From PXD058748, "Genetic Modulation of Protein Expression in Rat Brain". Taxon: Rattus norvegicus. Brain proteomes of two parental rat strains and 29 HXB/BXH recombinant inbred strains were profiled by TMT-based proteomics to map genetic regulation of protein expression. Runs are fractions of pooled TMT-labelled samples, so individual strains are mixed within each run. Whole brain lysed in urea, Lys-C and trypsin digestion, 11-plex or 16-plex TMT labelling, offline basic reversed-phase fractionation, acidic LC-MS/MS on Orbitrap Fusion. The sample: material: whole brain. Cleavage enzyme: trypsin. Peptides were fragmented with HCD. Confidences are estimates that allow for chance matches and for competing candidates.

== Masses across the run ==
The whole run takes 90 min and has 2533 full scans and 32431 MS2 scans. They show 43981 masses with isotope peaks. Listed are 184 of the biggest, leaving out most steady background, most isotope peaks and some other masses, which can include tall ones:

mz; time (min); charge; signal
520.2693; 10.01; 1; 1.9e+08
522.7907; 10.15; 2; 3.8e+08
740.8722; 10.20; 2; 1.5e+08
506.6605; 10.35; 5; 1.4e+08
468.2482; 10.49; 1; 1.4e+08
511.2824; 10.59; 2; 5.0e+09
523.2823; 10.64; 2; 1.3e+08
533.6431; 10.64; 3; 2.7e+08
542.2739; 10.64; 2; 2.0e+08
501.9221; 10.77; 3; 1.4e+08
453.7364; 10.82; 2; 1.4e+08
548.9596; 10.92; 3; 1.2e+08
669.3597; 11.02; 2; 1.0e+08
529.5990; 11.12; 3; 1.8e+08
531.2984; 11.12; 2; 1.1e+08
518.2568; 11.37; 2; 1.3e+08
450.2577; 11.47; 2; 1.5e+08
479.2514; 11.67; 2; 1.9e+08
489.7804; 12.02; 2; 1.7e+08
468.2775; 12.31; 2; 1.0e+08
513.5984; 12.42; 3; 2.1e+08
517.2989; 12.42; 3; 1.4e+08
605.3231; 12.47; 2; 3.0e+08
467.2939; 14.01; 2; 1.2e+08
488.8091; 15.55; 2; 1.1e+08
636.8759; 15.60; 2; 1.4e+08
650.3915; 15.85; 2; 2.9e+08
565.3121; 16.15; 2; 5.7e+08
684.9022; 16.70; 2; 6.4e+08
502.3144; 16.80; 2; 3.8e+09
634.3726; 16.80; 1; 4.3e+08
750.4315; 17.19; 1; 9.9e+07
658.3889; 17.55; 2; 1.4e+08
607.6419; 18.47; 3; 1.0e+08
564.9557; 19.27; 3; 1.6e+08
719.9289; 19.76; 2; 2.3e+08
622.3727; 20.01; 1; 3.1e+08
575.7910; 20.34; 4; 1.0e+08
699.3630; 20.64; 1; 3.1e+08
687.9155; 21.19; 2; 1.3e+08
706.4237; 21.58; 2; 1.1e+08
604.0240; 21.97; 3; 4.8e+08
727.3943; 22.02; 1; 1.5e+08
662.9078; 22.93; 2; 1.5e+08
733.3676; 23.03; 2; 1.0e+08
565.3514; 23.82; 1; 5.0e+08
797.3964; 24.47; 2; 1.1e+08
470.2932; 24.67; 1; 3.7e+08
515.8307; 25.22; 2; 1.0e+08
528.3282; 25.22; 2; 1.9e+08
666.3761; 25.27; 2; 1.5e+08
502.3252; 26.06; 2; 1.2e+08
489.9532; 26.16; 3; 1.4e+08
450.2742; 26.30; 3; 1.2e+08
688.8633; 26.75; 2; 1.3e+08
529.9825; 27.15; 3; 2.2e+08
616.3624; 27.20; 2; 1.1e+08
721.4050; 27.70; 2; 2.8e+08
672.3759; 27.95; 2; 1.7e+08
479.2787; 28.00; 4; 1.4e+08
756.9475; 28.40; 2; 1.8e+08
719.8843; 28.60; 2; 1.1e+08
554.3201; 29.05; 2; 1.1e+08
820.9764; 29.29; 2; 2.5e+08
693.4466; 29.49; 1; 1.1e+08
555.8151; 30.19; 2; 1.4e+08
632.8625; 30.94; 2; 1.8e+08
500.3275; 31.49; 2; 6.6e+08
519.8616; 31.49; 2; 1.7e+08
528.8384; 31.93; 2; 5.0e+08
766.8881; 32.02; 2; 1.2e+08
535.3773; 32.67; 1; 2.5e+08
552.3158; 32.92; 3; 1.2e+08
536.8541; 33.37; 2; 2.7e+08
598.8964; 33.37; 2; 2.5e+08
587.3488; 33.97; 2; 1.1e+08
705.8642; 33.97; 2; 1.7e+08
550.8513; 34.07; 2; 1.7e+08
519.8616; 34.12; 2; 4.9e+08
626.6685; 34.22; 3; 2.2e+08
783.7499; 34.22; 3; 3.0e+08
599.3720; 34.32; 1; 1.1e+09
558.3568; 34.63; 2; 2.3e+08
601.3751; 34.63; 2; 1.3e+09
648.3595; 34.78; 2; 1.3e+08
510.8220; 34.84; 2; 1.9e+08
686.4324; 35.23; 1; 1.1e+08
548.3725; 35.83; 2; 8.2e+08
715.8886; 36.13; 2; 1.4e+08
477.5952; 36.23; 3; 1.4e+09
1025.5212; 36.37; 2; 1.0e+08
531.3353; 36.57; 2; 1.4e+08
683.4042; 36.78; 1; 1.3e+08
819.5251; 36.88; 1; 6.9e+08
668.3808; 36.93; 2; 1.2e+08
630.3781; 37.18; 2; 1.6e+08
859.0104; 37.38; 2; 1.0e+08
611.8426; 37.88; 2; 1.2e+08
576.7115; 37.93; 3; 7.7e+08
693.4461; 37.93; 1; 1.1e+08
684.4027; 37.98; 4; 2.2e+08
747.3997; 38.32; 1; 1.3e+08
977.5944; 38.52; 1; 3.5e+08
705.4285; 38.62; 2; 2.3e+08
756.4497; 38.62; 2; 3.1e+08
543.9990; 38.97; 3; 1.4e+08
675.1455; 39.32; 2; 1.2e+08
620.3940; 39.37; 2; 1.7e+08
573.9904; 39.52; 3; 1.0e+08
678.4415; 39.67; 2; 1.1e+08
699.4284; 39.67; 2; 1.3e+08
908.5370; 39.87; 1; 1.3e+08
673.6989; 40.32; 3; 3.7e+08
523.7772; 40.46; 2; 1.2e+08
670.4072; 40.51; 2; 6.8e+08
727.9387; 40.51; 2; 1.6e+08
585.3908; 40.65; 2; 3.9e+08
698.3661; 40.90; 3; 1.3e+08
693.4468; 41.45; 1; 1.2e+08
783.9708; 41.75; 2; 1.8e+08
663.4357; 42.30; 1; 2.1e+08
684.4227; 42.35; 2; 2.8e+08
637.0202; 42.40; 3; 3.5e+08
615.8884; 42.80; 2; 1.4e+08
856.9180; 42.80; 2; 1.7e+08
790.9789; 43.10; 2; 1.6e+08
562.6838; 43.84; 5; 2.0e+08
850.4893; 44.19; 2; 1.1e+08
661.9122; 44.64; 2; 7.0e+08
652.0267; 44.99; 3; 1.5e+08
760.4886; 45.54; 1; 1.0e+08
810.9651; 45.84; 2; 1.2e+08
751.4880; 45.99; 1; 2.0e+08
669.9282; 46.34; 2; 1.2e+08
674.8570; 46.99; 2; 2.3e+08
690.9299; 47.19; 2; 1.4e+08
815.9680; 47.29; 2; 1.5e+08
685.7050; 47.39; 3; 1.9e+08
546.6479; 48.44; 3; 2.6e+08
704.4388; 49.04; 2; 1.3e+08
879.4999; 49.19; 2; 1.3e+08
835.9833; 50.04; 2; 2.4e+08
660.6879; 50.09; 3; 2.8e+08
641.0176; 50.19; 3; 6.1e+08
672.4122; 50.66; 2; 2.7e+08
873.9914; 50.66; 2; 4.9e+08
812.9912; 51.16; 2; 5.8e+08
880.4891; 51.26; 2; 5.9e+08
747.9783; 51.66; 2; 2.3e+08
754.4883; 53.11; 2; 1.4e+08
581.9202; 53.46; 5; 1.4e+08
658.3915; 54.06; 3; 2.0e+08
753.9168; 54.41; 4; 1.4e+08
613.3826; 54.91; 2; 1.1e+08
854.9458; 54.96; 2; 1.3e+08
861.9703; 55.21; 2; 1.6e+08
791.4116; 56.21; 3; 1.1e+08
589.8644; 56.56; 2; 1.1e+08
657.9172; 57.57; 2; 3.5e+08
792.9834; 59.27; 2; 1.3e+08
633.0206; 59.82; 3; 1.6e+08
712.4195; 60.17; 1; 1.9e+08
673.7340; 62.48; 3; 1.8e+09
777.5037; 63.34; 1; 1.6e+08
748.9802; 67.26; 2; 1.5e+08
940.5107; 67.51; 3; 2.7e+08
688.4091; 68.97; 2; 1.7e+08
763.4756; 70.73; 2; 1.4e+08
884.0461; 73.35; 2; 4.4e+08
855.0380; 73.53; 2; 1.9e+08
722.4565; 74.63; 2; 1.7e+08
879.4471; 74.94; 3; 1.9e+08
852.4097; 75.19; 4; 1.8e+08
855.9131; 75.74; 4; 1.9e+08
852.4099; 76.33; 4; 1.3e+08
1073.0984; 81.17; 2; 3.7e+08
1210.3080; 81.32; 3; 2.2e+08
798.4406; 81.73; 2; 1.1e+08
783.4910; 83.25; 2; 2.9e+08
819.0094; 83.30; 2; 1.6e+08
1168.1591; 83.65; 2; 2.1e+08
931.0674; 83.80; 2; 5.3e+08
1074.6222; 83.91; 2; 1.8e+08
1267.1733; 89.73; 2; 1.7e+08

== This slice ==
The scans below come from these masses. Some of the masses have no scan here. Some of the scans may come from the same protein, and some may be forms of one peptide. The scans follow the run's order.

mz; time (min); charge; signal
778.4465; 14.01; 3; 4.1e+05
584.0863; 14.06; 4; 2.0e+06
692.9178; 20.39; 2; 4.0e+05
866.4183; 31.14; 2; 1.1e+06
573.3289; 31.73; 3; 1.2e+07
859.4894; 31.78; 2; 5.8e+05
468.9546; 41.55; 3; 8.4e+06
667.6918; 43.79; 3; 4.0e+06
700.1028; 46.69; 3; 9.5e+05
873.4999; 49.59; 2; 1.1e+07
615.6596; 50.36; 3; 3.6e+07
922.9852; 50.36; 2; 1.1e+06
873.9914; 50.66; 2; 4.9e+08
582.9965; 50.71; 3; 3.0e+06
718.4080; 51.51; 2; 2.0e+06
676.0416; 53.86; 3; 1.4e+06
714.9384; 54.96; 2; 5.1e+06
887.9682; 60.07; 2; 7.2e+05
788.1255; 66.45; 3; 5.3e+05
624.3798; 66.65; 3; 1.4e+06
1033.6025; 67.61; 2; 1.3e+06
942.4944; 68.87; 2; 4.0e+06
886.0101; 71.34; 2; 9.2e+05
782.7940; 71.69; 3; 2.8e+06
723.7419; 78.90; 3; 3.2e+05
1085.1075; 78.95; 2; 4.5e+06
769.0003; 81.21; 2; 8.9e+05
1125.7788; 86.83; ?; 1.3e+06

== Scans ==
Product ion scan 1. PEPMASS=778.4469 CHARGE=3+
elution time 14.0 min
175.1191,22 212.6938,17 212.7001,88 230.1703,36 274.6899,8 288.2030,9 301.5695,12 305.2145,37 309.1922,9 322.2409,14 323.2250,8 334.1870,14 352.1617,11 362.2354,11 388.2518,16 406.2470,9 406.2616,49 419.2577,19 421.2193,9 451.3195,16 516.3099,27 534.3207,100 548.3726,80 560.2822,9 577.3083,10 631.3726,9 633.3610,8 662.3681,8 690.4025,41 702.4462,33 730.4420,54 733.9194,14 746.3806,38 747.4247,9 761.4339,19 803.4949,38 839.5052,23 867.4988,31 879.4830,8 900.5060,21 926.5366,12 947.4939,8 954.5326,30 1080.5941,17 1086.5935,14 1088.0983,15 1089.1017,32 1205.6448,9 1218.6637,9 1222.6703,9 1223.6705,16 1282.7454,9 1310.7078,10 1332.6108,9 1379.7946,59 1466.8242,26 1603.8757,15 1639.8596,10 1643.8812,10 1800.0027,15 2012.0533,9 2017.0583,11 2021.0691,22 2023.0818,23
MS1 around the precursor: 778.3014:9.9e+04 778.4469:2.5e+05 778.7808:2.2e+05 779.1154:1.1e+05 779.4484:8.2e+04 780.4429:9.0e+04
Likeliest peptide: (tmtpro)-TQPVHSPPPREPSAPK(tmtpro)
Conf.: almost certain, 99%
Close rivals: nothing close
Assignments: 534.3207 [b2], 548.3726 [y2], 1379.7946 [y10], 730.4420 [b4], 406.2616 [b1], 690.4025 [y10++], 803.4949 [y5], 305.2145 [whole tag], 702.4462 [a4], 867.4988 [b5], 954.5326 [b6], 516.3099 [b2-H2O], 1466.8242 [y11], 839.5052 [a5], 900.5060 [y14++], 451.3195 [y1], 1800.0027 [y14], 1603.8757 [y12], 733.9194 [y11++], 334.1870 [internal PVH], 926.5366 [a6], 577.3083 [internal PPPRE], 421.2193 [internal PVHS], 631.3726 [b3], 1282.7454 [y9], 274.6899 [y2++], 633.3610 [y9-NH3++]

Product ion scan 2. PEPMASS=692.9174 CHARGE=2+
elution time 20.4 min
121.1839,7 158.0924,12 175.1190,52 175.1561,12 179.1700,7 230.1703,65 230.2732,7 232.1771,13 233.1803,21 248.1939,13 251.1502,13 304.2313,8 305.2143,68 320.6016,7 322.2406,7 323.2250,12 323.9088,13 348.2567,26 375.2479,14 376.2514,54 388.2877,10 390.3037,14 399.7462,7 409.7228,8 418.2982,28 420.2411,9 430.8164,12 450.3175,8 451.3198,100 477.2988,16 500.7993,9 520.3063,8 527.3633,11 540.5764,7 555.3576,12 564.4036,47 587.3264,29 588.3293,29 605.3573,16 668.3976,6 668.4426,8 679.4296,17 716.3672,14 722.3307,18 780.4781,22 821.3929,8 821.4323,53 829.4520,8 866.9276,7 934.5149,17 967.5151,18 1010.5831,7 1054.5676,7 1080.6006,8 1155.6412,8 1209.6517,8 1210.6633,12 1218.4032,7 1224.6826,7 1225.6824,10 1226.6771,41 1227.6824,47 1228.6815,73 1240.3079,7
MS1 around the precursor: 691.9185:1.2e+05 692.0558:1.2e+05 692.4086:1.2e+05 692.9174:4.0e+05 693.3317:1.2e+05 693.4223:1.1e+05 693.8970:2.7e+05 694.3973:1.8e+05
Likeliest peptide: (tmtpro)-ATQTDIK(tmtpro)
Conf.: almost certain, 98%
Close rivals: nothing close
Assignments: 451.3198 [y1], 305.2143 [whole tag], 376.2514 [b1], 821.4323 [b5], 564.4036 [y2], 588.3293 [b3-NH3], 348.2567 [a1], 780.4781 [y4], 934.5149 [b6], 679.4296 [y3], 477.2988 [b2], 605.3573 [b3]

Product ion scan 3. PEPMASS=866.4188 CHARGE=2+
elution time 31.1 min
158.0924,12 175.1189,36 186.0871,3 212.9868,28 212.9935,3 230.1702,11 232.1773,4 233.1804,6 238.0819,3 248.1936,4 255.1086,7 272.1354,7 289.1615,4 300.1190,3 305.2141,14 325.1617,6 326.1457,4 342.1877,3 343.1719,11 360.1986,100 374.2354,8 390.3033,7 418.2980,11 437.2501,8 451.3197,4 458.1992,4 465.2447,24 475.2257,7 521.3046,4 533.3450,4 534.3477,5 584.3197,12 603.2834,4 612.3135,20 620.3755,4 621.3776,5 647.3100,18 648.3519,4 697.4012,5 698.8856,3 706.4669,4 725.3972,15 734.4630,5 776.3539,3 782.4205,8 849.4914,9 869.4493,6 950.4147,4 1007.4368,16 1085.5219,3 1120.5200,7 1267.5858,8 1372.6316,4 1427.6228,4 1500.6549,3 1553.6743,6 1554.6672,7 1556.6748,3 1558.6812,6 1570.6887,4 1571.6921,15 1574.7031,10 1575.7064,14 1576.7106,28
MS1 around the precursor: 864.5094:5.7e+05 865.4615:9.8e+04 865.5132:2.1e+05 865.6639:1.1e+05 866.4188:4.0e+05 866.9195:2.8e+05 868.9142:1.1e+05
Likeliest peptide: (tmtpro)-C(cam)FLGSSETADANR
Conf.: almost certain, 99%
Close rivals: nothing close
Assignments: 360.1986 [y3], 175.1189 [y1], 465.2447 [b1], 612.3135 [b2], 647.3100 [y6], 1007.4368 [y10], 725.3972 [b3], 305.2141 [whole tag], 158.0924 [y1-NH3], 584.3197 [a2], 343.1719 [y3-NH3], 782.4205 [b4], 437.2501 [a1], 1267.5858 [y12], 272.1354 [y2-NH3], 475.2257 [y4], 1120.5200 [y11], 869.4493 [b5], 697.4012 [a3], 458.1992 [y4-NH3], 289.1615 [y2], 1372.6316 [b10], 950.4147 [y9], 776.3539 [y7], 1085.5219 [b7], 186.0871 [internal AN], 342.1877 [y3-H2O]

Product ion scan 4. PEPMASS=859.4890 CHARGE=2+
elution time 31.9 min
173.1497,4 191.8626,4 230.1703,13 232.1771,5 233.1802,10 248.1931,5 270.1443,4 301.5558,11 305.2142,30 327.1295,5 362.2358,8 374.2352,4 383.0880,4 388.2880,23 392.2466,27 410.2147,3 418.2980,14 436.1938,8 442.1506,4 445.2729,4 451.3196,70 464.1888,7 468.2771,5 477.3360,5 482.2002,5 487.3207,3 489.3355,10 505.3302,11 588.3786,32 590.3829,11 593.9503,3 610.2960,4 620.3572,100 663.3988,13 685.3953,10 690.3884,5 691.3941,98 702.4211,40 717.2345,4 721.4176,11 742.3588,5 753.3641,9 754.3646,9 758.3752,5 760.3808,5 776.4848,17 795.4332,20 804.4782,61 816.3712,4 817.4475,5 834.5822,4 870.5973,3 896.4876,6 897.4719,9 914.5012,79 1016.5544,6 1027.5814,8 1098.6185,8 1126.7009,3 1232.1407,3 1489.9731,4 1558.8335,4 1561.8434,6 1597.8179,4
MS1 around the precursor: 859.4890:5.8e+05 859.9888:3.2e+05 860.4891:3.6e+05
Likeliest peptide: (tmtpro)-SLDAIPDNHK(tmtpro)
Conf.: almost certain, 99%
Close rivals: nothing close
Assignments: 620.3572 [b3], 691.3941 [b4], 914.5012 [y5], 451.3196 [y1], 804.4782 [b5], 702.4211 [y3], 588.3786 [y2], 305.2142 [whole tag], 392.2466 [b1], 776.4848 [a5], 663.3988 [a4], 505.3302 [b2], 685.3953 [y3-NH3], 897.4719 [y5-NH3], 1027.5814 [y6], 1098.6185 [y7], 464.1888 [internal PDNH], 896.4876 [y5-H2O], 1016.5544 [b7], 327.1295 [internal PDN], 477.3360 [a2], 817.4475 [y4], 487.3207 [b2-H2O]

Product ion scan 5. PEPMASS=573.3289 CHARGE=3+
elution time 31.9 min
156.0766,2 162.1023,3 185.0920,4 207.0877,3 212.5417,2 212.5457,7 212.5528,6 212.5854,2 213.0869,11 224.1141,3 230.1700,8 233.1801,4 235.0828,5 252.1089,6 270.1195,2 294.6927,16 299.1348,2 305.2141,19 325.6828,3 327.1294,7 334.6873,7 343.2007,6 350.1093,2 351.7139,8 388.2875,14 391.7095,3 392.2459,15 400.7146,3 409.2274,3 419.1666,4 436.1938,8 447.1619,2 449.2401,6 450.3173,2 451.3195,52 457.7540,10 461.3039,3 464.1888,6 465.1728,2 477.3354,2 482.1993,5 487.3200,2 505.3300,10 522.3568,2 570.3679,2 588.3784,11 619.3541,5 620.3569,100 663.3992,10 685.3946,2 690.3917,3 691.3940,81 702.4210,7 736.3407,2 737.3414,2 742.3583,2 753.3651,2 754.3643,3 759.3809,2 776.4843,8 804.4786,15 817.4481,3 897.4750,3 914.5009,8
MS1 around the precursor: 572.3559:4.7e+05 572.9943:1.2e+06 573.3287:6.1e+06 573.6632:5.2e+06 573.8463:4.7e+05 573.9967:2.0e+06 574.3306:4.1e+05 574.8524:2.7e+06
Same neutral mass as scan 4, at another charge and at about the same time. Shared peaks include that scan's b3, b4, b5, y1, y2, y3, y4 and y5.
Likeliest peptide: (tmtpro)-SLDAIPDNHK(tmtpro)
Conf.: almost certain, 99%
Close rivals: nothing close
Assignments: 620.3569 [b3], 691.3940 [b4], 451.3195 [y1], 305.2141 [whole tag], 294.6927 [y2++], 804.4786 [b5], 392.2459 [b1], 588.3784 [y2], 213.0869 [internal PD], 505.3300 [b2], 663.3992 [a4], 457.7540 [y5++], 914.5009 [y5], 776.4843 [a5], 351.7139 [y3++], 327.1294 [internal PDN], 702.4210 [y3], 449.2401 [y5-NH3++], 252.1089 [internal NH], 464.1888 [internal PDNH], 343.2007 [y3-NH3++], 185.0920 [internal PD-CO], 897.4750 [y5-NH3], 817.4481 [y4], 409.2274 [y4++], 224.1141 [internal NH-CO], 400.7146 [y4-NH3++], 477.3354 [a2], 487.3200 [b2-H2O], 570.3679 [y2-H2O], 685.3946 [y3-NH3]

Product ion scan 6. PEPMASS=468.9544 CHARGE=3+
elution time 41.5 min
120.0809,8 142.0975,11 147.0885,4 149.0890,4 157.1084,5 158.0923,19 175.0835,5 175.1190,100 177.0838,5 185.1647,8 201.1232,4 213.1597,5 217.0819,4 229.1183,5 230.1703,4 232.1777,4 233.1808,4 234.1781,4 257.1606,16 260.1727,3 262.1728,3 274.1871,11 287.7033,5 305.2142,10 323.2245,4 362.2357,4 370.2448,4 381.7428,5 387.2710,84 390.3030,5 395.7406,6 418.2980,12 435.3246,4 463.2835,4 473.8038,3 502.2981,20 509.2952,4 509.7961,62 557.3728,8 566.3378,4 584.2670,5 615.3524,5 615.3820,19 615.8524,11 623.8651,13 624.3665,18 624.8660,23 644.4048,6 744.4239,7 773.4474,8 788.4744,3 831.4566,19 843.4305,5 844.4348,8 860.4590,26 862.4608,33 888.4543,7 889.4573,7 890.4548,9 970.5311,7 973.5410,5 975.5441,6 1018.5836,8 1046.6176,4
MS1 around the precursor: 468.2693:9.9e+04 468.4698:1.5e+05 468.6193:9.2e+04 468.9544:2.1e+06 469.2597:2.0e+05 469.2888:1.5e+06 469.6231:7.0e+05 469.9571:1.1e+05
Likeliest peptide: (tmtpro)-LRSELDIVR
Conf.: almost certain, 99%
Close rivals: nothing close
Assignments: 175.1190 [y1], 387.2710 [y3], 509.7961 [b6++], 502.2981 [y4], 831.4566 [y7], 158.0923 [y1-NH3], 615.3820 [y5], 257.1606 [y2-NH3], 418.2980 [b1], 274.1871 [y2], 305.2142 [whole tag], 1018.5836 [b6], 185.1647 [internal IV-CO], 557.3728 [b2-NH3], 773.4474 [b4-NH3], 970.5311 [y8-NH3], 744.4239 [y6], 644.4048 [b3-NH3], 395.7406 [b4++], 390.3030 [a1], 157.1084 [y1-H2O], 213.1597 [internal IV], 287.7033 [b2++], 229.1183 [internal LD], 217.0819 [internal SE], 566.3378 [b7++], 201.1232 [internal LD-CO], 463.2835 [prec-NH3+++], 370.2448 [y3-NH3]

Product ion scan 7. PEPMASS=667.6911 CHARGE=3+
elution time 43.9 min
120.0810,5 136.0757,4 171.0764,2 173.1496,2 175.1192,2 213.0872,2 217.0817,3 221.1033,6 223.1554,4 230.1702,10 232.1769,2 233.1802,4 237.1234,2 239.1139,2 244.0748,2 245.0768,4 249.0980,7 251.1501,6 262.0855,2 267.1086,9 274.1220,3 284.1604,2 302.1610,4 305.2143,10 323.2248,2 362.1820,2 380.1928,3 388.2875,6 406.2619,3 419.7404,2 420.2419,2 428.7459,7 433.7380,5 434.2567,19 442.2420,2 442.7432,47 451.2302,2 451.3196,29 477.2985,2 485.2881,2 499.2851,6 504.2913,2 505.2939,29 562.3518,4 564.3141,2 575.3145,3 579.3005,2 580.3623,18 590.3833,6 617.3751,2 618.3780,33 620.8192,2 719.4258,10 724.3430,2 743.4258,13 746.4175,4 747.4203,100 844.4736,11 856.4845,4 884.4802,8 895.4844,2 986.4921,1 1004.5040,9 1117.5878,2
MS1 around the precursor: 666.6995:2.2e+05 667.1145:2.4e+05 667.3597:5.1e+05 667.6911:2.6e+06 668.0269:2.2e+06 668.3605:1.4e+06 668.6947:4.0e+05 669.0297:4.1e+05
Likeliest peptide: (tmtpro)-EALEHLC(cam)TYEK(tmtpro)
Conf.: almost certain, 99%
Close rivals: nothing close
Assignments: 747.4203 [b4], 442.7432 [b5++], 618.3780 [b3], 505.2939 [b2], 451.3196 [y1], 434.2567 [b1], 580.3623 [y2], 743.4258 [y3], 844.4736 [y4], 305.2143 [whole tag], 719.4258 [a4], 1004.5040 [y5], 267.1086 [internal EH], 884.4802 [b5], 249.0980 [internal EH-H2O], 590.3833 [a3], 251.1501 [internal HL], 499.2851 [b6++], 433.7380 [b5-H2O++], 562.3518 [y2-H2O], 223.1554 [internal HL-CO], 856.4845 [a5], 136.0757 [Y immonium], 380.1928 [internal LEH], 274.1220 [internal LC(cam)], 406.2619 [a1], 477.2985 [a2], 262.0855 [internal C(cam)T], 239.1139 [internal EH-CO], 620.8192 [b8-H2O++], 362.1820 [internal LEH-H2O], 451.2302 [internal ALEH], 244.0748 [internal C(cam)T-H2O], 579.3005 [b7++], 1117.5878 [y6], 986.4921 [y5-H2O]

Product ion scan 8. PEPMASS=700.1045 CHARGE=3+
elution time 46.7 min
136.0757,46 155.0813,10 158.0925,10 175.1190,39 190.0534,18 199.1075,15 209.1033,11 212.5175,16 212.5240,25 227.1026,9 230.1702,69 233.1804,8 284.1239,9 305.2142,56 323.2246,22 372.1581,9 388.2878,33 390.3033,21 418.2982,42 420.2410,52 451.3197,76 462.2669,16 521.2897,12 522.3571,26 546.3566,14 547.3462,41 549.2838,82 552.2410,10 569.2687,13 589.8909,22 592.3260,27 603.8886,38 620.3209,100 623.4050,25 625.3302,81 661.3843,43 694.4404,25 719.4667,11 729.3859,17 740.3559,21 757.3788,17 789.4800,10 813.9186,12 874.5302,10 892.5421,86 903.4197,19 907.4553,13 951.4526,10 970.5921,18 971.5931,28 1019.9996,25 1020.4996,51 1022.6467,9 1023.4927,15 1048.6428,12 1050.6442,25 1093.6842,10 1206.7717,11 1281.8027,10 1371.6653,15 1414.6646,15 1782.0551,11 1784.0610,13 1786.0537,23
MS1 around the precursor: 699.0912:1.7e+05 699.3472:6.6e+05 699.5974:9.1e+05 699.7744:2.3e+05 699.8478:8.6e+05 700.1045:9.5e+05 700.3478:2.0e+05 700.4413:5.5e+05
Likeliest peptide: (tmtpro)-IQDK(tmtpro)LPTATAK(tmtpro)
Conf.: almost certain, 99%
Close rivals: nothing close
Assignments: 892.5421 [y6], 451.3197 [y1], 305.2142 [whole tag], 661.3843 [b3], 418.2982 [b1], 547.3462 [b4++], 603.8886 [b5++], 522.3571 [y2], 623.4050 [y3], 694.4404 [y4], 390.3033 [a1], 546.3566 [b2], 1206.7717 [b5], 719.4667 [y8++], 1093.6842 [b4], 874.5302 [y6-H2O], 789.4800 [internal QDK(tmtpro)L]

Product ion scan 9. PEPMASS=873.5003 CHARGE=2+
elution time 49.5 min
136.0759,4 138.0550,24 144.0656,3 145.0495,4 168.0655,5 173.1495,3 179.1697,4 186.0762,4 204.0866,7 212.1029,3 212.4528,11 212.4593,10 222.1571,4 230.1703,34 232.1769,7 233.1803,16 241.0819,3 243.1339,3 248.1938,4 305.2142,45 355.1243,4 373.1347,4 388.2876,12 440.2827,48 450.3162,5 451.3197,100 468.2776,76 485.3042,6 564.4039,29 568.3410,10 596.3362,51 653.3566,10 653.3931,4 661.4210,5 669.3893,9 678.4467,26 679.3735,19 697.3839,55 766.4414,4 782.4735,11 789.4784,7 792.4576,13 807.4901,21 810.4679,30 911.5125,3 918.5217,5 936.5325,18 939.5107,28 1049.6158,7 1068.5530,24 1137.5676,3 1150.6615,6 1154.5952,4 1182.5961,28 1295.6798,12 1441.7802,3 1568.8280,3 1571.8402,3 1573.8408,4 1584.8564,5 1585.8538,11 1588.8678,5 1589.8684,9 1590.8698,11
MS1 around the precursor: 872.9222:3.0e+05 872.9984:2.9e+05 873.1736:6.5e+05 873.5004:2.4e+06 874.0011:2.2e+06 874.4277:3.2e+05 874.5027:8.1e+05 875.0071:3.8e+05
Likeliest peptide: (tmtpro)-YQTIEENIK(tmtpro)
Conf.: almost certain, 99%
Close rivals: nothing close
Assignments: 451.3197 [y1], 468.2776 [b1], 697.3839 [b3], 596.3362 [b2], 440.2827 [a1], 305.2142 [whole tag], 810.4679 [b4], 564.4039 [y2], 1182.5961 [b7], 939.5107 [b5], 678.4467 [y3], 1068.5530 [b6], 807.4901 [y4], 679.3735 [b3-H2O], 936.5325 [y5], 792.4576 [b4-H2O], 1295.6798 [b8], 782.4735 [a4], 568.3410 [a2], 669.3893 [a3], 1049.6158 [y6], 789.4784 [y4-H2O], 1150.6615 [y7], 918.5217 [y5-H2O], 661.4210 [y3-NH3], 136.0759 [Y immonium], 355.1243 [internal EEN-H2O], 1154.5952 [a7], 373.1347 [internal EEN], 243.1339 [internal IE], 911.5125 [a5]

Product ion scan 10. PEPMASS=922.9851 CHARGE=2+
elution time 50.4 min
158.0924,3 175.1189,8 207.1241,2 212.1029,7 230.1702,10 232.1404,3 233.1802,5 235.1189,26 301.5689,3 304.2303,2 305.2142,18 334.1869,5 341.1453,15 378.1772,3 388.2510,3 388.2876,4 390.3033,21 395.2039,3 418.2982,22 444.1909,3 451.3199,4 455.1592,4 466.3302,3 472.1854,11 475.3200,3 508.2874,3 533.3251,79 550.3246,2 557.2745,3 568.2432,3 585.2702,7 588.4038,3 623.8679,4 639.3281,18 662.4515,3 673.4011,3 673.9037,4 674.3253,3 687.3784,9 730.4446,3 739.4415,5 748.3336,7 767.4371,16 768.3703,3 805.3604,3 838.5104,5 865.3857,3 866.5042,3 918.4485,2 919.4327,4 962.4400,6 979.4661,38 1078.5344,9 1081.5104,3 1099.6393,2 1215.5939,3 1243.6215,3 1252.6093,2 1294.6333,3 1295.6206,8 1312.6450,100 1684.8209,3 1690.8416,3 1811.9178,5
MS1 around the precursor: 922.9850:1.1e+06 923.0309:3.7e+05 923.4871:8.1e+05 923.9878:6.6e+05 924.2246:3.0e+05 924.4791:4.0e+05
Likeliest peptide: (tmtpro)-IDPHVPNEMLYGR
Conf.: almost certain, 99%
Close rivals: nothing close
Assignments: 1312.6450 [y11], 533.3251 [b2], 979.4661 [y8], 235.1189 [internal PH], 418.2982 [b1], 390.3033 [a1], 639.3281 [y5], 305.2142 [whole tag], 767.4371 [b4], 341.1453 [internal PNE], 472.1854 [internal PNEM], 1078.5344 [y9], 175.1189 [y1], 1295.6206 [y11-NH3], 212.1029 [internal PN], 585.2702 [internal PNEML], 748.3336 [internal PNEMLY], 962.4400 [y8-NH3], 334.1869 [internal PHV], 739.4415 [a4], 838.5104 [a5], 865.3857 [y7-NH3], 232.1404 [y2], 1294.6333 [y11-H2O], 158.0924 [y1-NH3], 674.3253 [internal PHVPNE], 508.2874 [y4], 768.3703 [y6], 866.5042 [b5], 378.1772 [y3-NH3], 395.2039 [y3], 1215.5939 [y10], 207.1241 [internal PH-CO]

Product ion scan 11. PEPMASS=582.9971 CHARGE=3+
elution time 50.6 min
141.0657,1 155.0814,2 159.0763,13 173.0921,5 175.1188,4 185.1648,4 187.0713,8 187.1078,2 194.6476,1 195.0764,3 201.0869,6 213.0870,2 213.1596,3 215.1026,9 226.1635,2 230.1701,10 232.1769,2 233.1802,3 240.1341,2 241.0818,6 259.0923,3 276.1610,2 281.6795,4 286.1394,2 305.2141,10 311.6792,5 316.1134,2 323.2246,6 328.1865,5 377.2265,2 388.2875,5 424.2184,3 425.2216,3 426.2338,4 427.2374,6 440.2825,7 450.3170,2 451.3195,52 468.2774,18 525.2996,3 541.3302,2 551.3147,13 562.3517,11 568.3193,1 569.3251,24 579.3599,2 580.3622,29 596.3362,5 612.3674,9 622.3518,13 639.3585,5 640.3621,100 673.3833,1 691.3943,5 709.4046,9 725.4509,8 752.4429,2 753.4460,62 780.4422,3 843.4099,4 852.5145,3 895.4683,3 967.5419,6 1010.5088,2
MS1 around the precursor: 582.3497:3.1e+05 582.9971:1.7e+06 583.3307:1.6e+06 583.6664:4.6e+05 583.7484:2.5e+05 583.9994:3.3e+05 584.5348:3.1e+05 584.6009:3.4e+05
Likeliest peptide: (tmtpro)-YTALVDAEEK(tmtpro)
Conf.: almost certain, 99%
Close rivals: nothing close
Assignments: 640.3621 [b3], 753.4460 [b4], 451.3195 [y1], 580.3622 [y2], 569.3251 [b2], 468.2774 [b1], 622.3518 [b3-H2O], 551.3147 [b2-H2O], 159.0763 [internal DA-CO], 562.3517 [y2-H2O], 305.2141 [whole tag], 215.1026 [internal VD], 612.3674 [a3], 709.4046 [y3], 187.0713 [internal DA], 725.4509 [a4], 440.2825 [a1], 241.0818 [internal EE-H2O], 967.5419 [b6], 201.0869 [internal AE], 427.2374 [y9+++], 173.0921 [internal TA], 691.3943 [y3-H2O], 328.1865 [internal LVD], 185.1648 [internal LV-CO], 281.6795 [y2-H2O++], 780.4422 [y4], 213.1596 [internal LV], 852.5145 [b5], 895.4683 [y5], 259.0923 [internal EE], 316.1134 [internal DAE], 187.1078 [internal VD-CO], 155.0814 [internal TA-H2O], 226.1635 [y1++], 286.1394 [internal VDA], 541.3302 [a2]

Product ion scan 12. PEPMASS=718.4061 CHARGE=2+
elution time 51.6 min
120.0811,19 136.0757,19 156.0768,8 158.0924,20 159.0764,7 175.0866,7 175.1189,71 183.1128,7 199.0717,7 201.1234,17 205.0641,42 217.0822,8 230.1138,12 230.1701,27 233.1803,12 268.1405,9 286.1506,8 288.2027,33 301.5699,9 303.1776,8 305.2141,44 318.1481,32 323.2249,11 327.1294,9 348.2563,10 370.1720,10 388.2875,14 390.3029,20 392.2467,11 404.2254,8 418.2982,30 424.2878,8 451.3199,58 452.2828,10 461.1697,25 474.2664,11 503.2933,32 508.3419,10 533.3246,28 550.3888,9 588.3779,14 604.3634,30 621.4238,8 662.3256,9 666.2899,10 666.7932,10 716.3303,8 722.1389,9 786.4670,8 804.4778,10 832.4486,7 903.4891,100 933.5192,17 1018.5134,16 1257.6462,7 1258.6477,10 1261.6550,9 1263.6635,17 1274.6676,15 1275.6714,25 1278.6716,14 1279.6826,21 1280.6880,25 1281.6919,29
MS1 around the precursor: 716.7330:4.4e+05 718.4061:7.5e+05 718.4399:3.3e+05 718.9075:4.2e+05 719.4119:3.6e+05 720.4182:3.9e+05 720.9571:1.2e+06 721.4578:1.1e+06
Likeliest peptide: (tmtpro)-IDALSEVTQR
Conf.: almost certain, 99%
Close rivals: nothing close
Assignments: 903.4891 [y8], 175.1189 [y1], 305.2141 [whole tag], 503.2933 [y4], 604.3634 [b3], 418.2982 [b1], 533.3246 [b2], 158.0924 [y1-NH3], 390.3029 [a1], 933.5192 [b6], 1018.5134 [y9], 804.4778 [b5], 303.1776 [y2], 286.1506 [y2-NH3], 404.2254 [y3], 786.4670 [b5-H2O], 832.4486 [y7]

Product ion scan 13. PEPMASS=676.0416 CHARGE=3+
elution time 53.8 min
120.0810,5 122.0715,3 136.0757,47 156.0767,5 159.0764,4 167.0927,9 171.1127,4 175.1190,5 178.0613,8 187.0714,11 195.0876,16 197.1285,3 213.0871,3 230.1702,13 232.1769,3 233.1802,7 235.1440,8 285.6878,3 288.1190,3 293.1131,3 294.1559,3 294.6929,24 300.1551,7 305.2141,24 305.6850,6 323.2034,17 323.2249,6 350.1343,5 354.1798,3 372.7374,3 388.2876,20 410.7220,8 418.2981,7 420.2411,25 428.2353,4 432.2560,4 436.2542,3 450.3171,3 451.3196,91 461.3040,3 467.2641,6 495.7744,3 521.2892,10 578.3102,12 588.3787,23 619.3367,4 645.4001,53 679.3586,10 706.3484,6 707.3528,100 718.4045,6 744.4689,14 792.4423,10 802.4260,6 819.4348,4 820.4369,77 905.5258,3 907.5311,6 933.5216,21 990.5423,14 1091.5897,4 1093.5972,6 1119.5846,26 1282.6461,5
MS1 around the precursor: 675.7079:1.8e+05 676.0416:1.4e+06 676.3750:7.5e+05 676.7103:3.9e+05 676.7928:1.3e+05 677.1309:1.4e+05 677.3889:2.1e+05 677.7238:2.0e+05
Likeliest peptide: (tmtpro)-DTGELLGEYVGHK(tmtpro)
Conf.: almost certain, 99%
Close rivals: nothing close
Assignments: 707.3528 [b4], 451.3196 [y1], 820.4369 [b5], 645.4001 [y3], 136.0757 [Y immonium], 1119.5846 [b8], 420.2411 [b1], 294.6929 [y2++], 305.2141 [whole tag], 588.3787 [y2], 933.5216 [b6], 323.2034 [y3++], 195.0876 [internal GH], 990.5423 [b7], 744.4689 [y4], 578.3102 [b3], 187.0714 [internal GE], 679.3586 [a4], 792.4423 [a5], 521.2892 [b2], 167.0927 [internal GH-CO], 300.1551 [internal GEL], 802.4260 [b5-H2O], 1093.5972 [y7], 907.5311 [y5], 1282.6461 [b9], 350.1343 [internal GEY], 171.1127 [internal LG], 1091.5897 [a8], 159.0764 [internal TG], 294.1559 [internal VGH], 372.7374 [y4++], 905.5258 [a6], 293.1131 [internal EY], 288.1190 [internal TGE]

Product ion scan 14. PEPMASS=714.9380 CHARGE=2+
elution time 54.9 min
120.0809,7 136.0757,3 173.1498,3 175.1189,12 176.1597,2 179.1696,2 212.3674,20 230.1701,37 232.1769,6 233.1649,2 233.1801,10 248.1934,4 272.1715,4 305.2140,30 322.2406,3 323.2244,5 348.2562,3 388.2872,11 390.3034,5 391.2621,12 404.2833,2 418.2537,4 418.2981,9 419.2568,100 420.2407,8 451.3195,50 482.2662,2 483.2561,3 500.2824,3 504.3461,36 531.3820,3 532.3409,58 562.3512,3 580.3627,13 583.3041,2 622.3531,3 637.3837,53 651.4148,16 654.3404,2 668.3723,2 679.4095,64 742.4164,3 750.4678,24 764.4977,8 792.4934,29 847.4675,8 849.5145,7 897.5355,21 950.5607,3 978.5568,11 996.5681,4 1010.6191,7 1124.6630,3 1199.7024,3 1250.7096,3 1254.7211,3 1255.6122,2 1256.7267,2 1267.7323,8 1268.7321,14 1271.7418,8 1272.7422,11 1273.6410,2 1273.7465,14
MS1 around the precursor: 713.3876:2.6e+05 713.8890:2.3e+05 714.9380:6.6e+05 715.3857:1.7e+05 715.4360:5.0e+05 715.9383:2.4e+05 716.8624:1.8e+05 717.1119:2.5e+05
Likeliest peptide: (tmtpro)-NIFLGEK(tmtpro)
Conf.: almost certain, 99%
Close rivals: nothing close
Assignments: 419.2568 [b1], 679.4095 [b3], 532.3409 [b2], 637.3837 [y3], 451.3195 [y1], 504.3461 [a2], 305.2140 [whole tag], 792.4934 [b4], 750.4678 [y4], 897.5355 [y5], 651.4148 [a3], 580.3627 [y2], 391.2621 [a1], 978.5568 [b6], 764.4977 [a4], 849.5145 [b5], 1010.6191 [y6], 120.0809 [F immonium], 562.3512 [y2-H2O], 950.5607 [a6]

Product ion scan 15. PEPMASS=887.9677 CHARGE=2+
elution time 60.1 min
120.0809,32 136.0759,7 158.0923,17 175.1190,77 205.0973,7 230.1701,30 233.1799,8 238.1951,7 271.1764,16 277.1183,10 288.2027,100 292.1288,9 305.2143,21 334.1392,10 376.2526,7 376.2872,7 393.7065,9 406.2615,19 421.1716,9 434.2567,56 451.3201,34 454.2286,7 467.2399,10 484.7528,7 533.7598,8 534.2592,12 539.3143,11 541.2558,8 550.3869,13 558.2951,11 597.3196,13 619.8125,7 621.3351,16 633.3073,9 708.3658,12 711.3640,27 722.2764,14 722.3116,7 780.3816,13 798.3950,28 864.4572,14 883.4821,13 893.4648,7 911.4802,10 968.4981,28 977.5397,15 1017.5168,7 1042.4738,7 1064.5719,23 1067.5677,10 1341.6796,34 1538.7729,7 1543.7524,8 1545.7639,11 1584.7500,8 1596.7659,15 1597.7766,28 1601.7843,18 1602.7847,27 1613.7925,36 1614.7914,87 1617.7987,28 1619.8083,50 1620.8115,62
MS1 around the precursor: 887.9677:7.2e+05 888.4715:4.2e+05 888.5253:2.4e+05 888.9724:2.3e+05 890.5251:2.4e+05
Likeliest peptide: (tmtpro)-EYNSIGVSGFEIR
Conf.: almost certain, 99%
Close rivals: nothing close
Assignments: 288.2027 [y2], 175.1190 [y1], 434.2567 [b1], 1341.6796 [y12], 120.0809 [F immonium], 968.4981 [b6], 798.3950 [b4], 711.3640 [b3], 1064.5719 [y10], 305.2143 [whole tag], 406.2615 [a1], 158.0923 [y1-NH3], 271.1764 [y2-NH3], 621.3351 [y5], 977.5397 [y9], 864.4572 [y8], 597.3196 [b2], 883.4821 [a5], 780.3816 [b4-H2O], 708.3658 [y6], 911.4802 [b5], 334.1392 [internal GFE], 277.1183 [internal FE], 1067.5677 [b7], 292.1288 [internal SGF], 421.1716 [internal SGFE], 136.0759 [Y immonium], 893.4648 [b5-H2O], 205.0973 [internal GF]

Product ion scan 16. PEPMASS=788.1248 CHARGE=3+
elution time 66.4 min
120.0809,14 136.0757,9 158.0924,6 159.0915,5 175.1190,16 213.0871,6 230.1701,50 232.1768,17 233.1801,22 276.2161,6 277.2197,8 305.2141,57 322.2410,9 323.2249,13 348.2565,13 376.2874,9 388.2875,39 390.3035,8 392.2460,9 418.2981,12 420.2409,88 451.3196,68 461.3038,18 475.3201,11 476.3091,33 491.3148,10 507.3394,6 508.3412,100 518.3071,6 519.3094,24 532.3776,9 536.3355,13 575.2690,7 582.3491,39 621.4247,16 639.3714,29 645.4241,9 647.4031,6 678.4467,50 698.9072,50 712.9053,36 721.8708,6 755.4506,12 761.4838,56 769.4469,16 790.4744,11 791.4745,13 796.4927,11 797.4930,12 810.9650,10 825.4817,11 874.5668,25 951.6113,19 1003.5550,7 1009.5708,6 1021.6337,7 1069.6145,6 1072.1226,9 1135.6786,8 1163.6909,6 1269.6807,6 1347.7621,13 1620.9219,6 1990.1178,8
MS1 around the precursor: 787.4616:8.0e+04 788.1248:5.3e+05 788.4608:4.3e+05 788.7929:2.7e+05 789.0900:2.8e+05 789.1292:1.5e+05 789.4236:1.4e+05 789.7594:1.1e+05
Likeliest peptide: (tmtpro)-DVK(tmtpro)PDNFLM(ox)GLGK(tmtpro)
Conf.: almost certain, 99%
Close rivals: nothing close
Assignments: 508.3412 [y2], 420.2409 [b1], 451.3196 [y1], 305.2141 [whole tag], 761.4838 [y5-CH4SO], 678.4467 [y4], 582.3491 [b5++], 712.9053 [b7++], 476.3091 [b3++], 639.3714 [b6++], 874.5668 [y6-CH4SO], 519.3094 [b2], 951.6113 [b3], 621.4247 [y3], 769.4469 [b8++], 120.0809 [F immonium], 1347.7621 [y10-CH4SO], 825.4817 [y5], 491.3148 [a2], 392.2460 [a1], 532.3776 [internal VK(tmtpro)], 1135.6786 [y8-CH4SO], 1021.6337 [y7-CH4SO], 1620.9219 [b9-CH4SO], 213.0871 [internal PD], 1163.6909 [b5]

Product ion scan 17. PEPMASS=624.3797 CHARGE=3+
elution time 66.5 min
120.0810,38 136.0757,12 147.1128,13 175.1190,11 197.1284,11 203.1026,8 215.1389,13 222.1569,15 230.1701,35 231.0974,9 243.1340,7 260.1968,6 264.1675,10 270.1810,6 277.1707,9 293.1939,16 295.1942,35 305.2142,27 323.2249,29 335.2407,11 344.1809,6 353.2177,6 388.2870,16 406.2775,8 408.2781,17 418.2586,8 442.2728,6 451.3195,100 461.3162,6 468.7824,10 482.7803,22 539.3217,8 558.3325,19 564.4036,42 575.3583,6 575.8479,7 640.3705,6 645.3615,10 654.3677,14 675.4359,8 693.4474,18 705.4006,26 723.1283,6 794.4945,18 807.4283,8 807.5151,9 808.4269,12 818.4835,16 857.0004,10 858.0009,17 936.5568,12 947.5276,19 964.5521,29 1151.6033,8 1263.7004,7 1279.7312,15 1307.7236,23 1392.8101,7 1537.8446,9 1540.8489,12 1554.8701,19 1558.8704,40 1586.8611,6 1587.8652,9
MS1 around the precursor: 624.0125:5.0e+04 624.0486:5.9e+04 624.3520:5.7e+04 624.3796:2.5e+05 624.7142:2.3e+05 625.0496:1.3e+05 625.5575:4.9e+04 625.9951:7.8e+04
Likeliest peptide: (tmtpro)-RNFLELTELK(tmtpro)
Conf.: almost certain, 99%
Close rivals: nothing close
Assignments: 451.3195 [y1], 564.4036 [y2], 120.0810 [F immonium], 964.5521 [b5], 305.2142 [whole tag], 705.4006 [b3-NH3], 1307.7236 [b8], 482.7803 [b5++], 947.5276 [b5-NH3], 558.3325 [b2-NH3], 794.4945 [y4], 693.4474 [y3], 818.4835 [b4-NH3], 1279.7312 [a8], 654.3677 [b8++], 215.1389 [internal LT], 936.5568 [a5], 197.1284 [internal LT-H2O], 645.3615 [b8-H2O++], 231.0974 [internal TE], 203.1026 [internal TE-CO], 675.4359 [y3-H2O], 539.3217 [b6++], 418.2586 [b4++], 243.1340 [internal LE], 1392.8101 [y9-H2O], 344.1809 [internal ELT], 461.3162 [b1], 640.3705 [y8-NH3++], 575.3583 [b2]

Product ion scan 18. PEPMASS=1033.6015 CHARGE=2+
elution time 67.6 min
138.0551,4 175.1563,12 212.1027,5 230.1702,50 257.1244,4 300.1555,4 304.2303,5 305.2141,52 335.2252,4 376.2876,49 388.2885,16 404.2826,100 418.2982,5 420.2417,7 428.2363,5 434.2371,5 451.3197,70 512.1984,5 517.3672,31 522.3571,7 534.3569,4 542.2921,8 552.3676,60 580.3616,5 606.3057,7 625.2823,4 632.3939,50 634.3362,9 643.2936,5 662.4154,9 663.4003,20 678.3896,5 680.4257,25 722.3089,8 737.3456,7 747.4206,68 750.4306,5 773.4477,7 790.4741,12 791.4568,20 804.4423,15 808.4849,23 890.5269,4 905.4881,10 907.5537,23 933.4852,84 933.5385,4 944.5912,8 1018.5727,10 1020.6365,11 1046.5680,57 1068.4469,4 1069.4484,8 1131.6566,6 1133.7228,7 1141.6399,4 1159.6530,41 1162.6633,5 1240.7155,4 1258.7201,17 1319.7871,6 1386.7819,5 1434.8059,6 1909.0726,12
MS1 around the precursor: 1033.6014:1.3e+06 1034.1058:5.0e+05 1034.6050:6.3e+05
Likeliest peptide: (tmtpro)-VLDDGELLVQQTK(tmtpro)
Conf.: almost certain, 99%
Close rivals: nothing close
Assignments: 404.2826 [b1], 933.4852 [b6], 451.3197 [y1], 747.4206 [b4], 552.3676 [y2], 1046.5680 [b7], 305.2141 [whole tag], 632.3939 [b3], 376.2876 [a1], 1159.6530 [b8], 517.3672 [b2], 680.4257 [y3], 808.4849 [y4], 907.5537 [y5], 791.4568 [y4-NH3], 663.4003 [y3-NH3], 1258.7201 [b9], 804.4423 [b5], 790.4741 [y4-H2O], 1020.6365 [y6], 1018.5727 [a7], 905.4881 [a6], 662.4154 [y3-H2O], 1133.7228 [y7], 1131.6566 [a8], 1319.7871 [y9], 1434.8059 [y10], 1386.7819 [b10], 300.1555 [internal GEL], 1240.7155 [b9-H2O], 257.1244 [internal QQ], 534.3569 [y2-H2O], 890.5269 [y5-NH3], 1141.6399 [b8-H2O]

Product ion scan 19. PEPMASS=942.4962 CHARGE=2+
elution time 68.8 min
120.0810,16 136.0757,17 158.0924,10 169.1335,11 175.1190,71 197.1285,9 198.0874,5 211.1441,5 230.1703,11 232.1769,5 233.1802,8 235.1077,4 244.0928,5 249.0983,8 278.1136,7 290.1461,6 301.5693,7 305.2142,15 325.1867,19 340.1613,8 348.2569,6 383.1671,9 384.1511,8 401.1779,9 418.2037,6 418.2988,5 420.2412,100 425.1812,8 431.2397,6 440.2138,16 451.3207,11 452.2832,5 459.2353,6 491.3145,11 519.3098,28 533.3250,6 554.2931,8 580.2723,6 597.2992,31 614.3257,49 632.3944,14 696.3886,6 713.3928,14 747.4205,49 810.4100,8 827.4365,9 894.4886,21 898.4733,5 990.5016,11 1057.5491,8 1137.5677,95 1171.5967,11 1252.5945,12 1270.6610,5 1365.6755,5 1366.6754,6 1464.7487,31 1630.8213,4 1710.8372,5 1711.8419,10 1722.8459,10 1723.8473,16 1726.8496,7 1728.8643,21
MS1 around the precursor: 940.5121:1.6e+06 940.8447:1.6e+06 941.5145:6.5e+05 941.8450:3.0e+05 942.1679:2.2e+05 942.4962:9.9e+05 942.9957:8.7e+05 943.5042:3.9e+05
Likeliest peptide: (tmtpro)-DVLDFYNVPVQDR
Conf.: almost certain, 99%
Close rivals: nothing close
Assignments: 420.2412 [b1], 1137.5677 [y9], 175.1190 [y1], 747.4205 [b4], 614.3257 [y5], 597.2992 [y5-NH3], 1464.7487 [y12], 519.3098 [b2], 894.4886 [b5], 325.1867 [internal PVQ], 136.0757 [Y immonium], 120.0810 [F immonium], 440.2138 [internal PVQD], 305.2142 [whole tag], 632.3944 [b3], 713.3928 [y6], 1252.5945 [y10], 990.5016 [y8], 491.3145 [a2], 1171.5967 [b7], 169.1335 [internal VP-CO], 158.0924 [y1-NH3], 827.4365 [y7], 197.1285 [internal VP], 401.1779 [y3-NH3], 425.1812 [internal FYN], 1057.5491 [b6], 810.4100 [y7-NH3], 278.1136 [internal YN], 290.1461 [y2], 1366.6754 [y11 M+1], 418.2037 [y3], 1270.6610 [b8], 1365.6755 [y11], 244.0928 [internal QD]

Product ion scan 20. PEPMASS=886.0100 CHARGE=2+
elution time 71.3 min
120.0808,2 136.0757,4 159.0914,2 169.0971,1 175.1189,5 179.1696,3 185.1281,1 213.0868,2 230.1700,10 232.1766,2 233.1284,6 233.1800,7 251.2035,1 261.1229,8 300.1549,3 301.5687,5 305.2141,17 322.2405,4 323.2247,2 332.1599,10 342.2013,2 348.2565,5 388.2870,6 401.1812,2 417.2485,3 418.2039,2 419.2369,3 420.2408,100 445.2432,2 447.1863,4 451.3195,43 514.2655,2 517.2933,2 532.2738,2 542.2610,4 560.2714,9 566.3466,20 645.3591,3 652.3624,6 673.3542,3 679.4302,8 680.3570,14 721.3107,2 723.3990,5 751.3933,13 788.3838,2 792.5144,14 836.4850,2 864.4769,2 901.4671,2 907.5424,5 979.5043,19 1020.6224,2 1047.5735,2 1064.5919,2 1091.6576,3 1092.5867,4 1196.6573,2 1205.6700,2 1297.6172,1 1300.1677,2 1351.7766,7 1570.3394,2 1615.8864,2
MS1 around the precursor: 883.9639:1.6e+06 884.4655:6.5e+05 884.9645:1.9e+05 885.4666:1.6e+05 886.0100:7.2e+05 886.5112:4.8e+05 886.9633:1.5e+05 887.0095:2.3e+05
Likeliest peptide: (tmtpro)-DPYALDLIDK(tmtpro)
Conf.: almost certain, 99%
Close rivals: nothing close
Assignments: 420.2408 [b1], 451.3195 [y1], 566.3466 [y2], 979.5043 [b6], 305.2141 [whole tag], 792.5144 [y4], 680.3570 [b3], 751.3933 [b4], 332.1599 [internal PYA], 560.2714 [internal PYALD], 261.1229 [internal PY], 679.4302 [y3], 1351.7766 [y9], 652.3624 [a3], 233.1284 [internal PY-CO], 907.5424 [y5], 723.3990 [a4], 1092.5867 [b7], 136.0757 [Y immonium], 673.3542 [internal PYALDL], 300.1549 [internal ALD], 1091.6576 [y7], 445.2432 [internal PYAL], 864.4769 [b5], 342.2013 [internal LDL], 517.2933 [b2], 1064.5919 [a7], 836.4850 [a5], 1205.6700 [b8], 1020.6224 [y6], 185.1281 [internal AL]

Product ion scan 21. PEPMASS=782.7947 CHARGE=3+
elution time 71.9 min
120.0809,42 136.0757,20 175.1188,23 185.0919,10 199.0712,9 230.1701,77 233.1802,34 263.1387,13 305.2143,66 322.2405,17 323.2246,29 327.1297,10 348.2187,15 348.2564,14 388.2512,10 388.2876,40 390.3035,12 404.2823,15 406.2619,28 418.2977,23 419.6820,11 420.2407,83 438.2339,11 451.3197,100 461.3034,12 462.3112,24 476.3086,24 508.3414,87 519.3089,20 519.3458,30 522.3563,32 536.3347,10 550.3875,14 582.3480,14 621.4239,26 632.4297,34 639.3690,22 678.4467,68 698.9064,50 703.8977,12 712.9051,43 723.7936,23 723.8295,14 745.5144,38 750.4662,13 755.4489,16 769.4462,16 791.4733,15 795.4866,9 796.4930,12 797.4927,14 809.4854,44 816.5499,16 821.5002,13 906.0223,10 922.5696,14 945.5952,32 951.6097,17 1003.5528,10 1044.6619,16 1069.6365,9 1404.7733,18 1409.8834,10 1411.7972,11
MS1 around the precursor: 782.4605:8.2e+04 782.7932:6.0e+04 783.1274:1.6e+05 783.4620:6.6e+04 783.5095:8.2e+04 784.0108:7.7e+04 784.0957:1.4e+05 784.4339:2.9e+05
Relative to scan 16, this peptide measures about 15.99 Da lighter. The peaks in common include scan 16's b5++, b6++, b7++, b8++, y1, y2, y3 and y4. Shifted by that mass: scan 16's y5 to 809.4854.
Likeliest peptide: (tmtpro)-DVK(tmtpro)PDNFLMGLGK(tmtpro)
Conf.: almost certain, 99%
Close rivals: nothing close
Assignments: 451.3197 [y1], 508.3414 [y2], 420.2407 [b1], 678.4467 [y4], 305.2143 [whole tag], 809.4854 [y5], 712.9051 [b7++], 120.0809 [F immonium], 621.4239 [y3], 476.3086 [b3++], 639.3690 [b6++], 519.3089 [b2], 951.6097 [b3], 769.4462 [b8++], 922.5696 [y6], 582.3480 [b5++], 703.8977 [b7-H2O++], 906.0223 [y11-NH3++], 327.1297 [internal PDN], 1069.6365 [y7]

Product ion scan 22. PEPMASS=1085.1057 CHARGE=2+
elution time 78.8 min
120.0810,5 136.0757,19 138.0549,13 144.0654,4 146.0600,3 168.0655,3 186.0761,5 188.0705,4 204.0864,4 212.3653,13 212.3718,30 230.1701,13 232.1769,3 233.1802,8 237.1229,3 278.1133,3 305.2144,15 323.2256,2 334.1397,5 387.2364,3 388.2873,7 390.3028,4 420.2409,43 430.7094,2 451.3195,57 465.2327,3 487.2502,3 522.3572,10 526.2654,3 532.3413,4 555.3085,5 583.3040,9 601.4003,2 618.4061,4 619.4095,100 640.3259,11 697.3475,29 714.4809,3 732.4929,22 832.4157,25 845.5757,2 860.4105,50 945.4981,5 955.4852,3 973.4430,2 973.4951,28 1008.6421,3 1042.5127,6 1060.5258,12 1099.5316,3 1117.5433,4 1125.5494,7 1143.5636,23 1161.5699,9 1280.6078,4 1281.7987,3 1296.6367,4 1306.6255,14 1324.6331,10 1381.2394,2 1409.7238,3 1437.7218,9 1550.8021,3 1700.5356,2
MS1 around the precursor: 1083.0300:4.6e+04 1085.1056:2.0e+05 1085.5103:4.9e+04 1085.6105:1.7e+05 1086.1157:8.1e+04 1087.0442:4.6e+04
Likeliest peptide: (tmtpro)-DYGGYLSTYILPAK(tmtpro)
Conf.: almost certain, 99%
Close rivals: nothing close
Assignments: 619.4095 [y3], 451.3195 [y1], 860.4105 [b5], 420.2409 [b1], 697.3475 [b4], 973.4951 [b6], 832.4157 [a5], 1143.5636 [b8-H2O], 732.4929 [y4], 136.0757 [Y immonium], 305.2144 [whole tag], 1306.6255 [b9-H2O], 1060.5258 [b7], 640.3259 [b3], 522.3572 [y2], 1324.6331 [b9], 583.3040 [b2], 1437.7218 [b10], 1161.5699 [b8], 1042.5127 [b7-H2O], 945.4981 [a6], 555.3085 [a2], 1296.6367 [a9], 1550.8021 [b11], 1409.7238 [a10], 1008.6421 [y6], 955.4852 [b6-H2O], 714.4809 [y4-H2O], 278.1133 [internal YGG], 465.2327 [internal YLST], 601.4003 [y3-H2O], 845.5757 [y5]

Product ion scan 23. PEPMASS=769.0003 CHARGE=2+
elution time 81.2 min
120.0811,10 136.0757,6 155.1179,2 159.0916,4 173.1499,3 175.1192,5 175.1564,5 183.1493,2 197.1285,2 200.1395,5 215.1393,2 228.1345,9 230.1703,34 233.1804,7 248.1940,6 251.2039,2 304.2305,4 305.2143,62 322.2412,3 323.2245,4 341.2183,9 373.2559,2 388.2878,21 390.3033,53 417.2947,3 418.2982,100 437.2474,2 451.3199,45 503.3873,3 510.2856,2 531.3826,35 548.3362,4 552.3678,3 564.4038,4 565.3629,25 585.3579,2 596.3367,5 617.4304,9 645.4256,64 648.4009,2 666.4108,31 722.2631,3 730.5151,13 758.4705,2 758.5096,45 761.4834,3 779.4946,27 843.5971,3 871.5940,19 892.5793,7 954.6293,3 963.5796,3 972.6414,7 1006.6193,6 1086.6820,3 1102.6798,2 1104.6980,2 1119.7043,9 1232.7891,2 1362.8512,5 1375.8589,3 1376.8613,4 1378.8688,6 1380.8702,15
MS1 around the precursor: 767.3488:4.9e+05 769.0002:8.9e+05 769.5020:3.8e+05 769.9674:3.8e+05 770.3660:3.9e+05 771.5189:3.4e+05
Likeliest peptide: (tmtpro)-ILNILTNK(tmtpro)
Conf.: almost certain, 99%
Close rivals: nothing close
Assignments: 418.2982 [b1], 645.4256 [b3], 305.2143 [whole tag], 390.3033 [a1], 451.3199 [y1], 758.5096 [b4], 531.3826 [b2], 666.4108 [y3], 779.4946 [y4], 565.3629 [y2], 871.5940 [b5], 730.5151 [a4], 1119.7043 [y7], 617.4304 [a3], 228.1345 [internal LN], 341.2183 [internal LNI], 972.6414 [b6], 892.5793 [y5], 1006.6193 [y6], 200.1395 [internal LN-CO], 548.3362 [y2-NH3], 954.6293 [b6-H2O], 761.4834 [y4-H2O], 1086.6820 [b7], 503.3873 [a2], 843.5971 [a5], 648.4009 [y3-H2O], 1102.6798 [y7-NH3], 215.1393 [internal LT], 197.1285 [internal LT-H2O]

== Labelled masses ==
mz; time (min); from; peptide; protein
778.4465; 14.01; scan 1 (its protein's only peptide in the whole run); (tmtpro)-TQPVHSPPPREPSAPK(tmtpro); Ncam1 (rests on one peptide)
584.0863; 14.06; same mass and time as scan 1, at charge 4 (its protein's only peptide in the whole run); (tmtpro)-TQPVHSPPPREPSAPK(tmtpro); Ncam1 (rests on one peptide)
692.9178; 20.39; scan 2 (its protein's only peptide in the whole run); (tmtpro)-ATQTDIK(tmtpro); Bltp1 (rests on one peptide)
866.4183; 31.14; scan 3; (tmtpro)-C(cam)FLGSSETADANR; Nbea
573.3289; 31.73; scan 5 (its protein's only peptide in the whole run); (tmtpro)-SLDAIPDNHK(tmtpro); Capzb (rests on one peptide)
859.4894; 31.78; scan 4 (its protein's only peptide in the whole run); (tmtpro)-SLDAIPDNHK(tmtpro); Capzb (rests on one peptide)
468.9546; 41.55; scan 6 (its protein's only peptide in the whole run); (tmtpro)-LRSELDIVR; Tom1l2 (rests on one peptide)
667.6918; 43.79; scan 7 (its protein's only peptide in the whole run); (tmtpro)-EALEHLC(cam)TYEK(tmtpro); Naa15 (rests on one peptide)
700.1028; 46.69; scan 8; (tmtpro)-IQDK(tmtpro)LPTATAK(tmtpro); Dpp6
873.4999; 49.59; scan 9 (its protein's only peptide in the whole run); (tmtpro)-YQTIEENIK(tmtpro); Itm2b (rests on one peptide)
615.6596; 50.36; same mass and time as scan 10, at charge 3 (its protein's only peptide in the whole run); (tmtpro)-IDPHVPNEMLYGR; Lancl1 (rests on one peptide)
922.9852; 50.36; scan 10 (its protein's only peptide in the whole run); (tmtpro)-IDPHVPNEMLYGR; Lancl1 (rests on one peptide)
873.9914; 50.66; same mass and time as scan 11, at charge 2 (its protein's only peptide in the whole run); (tmtpro)-YTALVDAEEK(tmtpro); Atp5pd (rests on one peptide)
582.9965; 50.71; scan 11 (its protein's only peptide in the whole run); (tmtpro)-YTALVDAEEK(tmtpro); Atp5pd (rests on one peptide)
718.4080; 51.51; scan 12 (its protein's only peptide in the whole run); (tmtpro)-IDALSEVTQR; Kbtbd2 (rests on one peptide)
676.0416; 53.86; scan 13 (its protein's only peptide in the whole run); (tmtpro)-DTGELLGEYVGHK(tmtpro); Wdr83 (rests on one peptide)
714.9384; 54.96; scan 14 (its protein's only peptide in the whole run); (tmtpro)-NIFLGEK(tmtpro); Peli2 (rests on one peptide)
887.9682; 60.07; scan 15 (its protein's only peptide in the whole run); (tmtpro)-EYNSIGVSGFEIR; Slitrk4 (rests on one peptide)
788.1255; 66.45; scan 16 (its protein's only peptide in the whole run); (tmtpro)-DVK(tmtpro)PDNFLM(ox)GLGK(tmtpro); Csnk1d (rests on one peptide)
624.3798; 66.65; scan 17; (tmtpro)-RNFLELTELK(tmtpro); Atp6v0a1
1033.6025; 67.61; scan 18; (tmtpro)-VLDDGELLVQQTK(tmtpro); Nsf
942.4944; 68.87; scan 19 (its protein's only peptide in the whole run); (tmtpro)-DVLDFYNVPVQDR; Large ribosomal subunit protein mL50 (A0A8I6AF38) (rests on one peptide)
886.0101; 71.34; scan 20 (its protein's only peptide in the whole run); (tmtpro)-DPYALDLIDK(tmtpro); Cdk9 (rests on one peptide)
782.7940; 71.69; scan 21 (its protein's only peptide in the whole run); (tmtpro)-DVK(tmtpro)PDNFLMGLGK(tmtpro); Csnk1d (rests on one peptide)
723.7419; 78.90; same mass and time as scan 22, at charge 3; (tmtpro)-DYGGYLSTYILPAK(tmtpro); Dpp6
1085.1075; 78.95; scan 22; (tmtpro)-DYGGYLSTYILPAK(tmtpro); Dpp6
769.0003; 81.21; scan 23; (tmtpro)-ILNILTNK(tmtpro); Nbea
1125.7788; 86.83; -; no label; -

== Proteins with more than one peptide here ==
- Scans 3 and 23: 2 peptides of Neurobeachin (Nbea, A0A8I6AP41). These scans cover residues 361-373 and 2032-2039 of its 2956 residues.
- Scans 8 and 22: 2 peptides of A-type potassium channel modulatory protein DPP6 (Dpp6, P46101). These scans cover residues 706-719 and 843-853 of its 859 residues.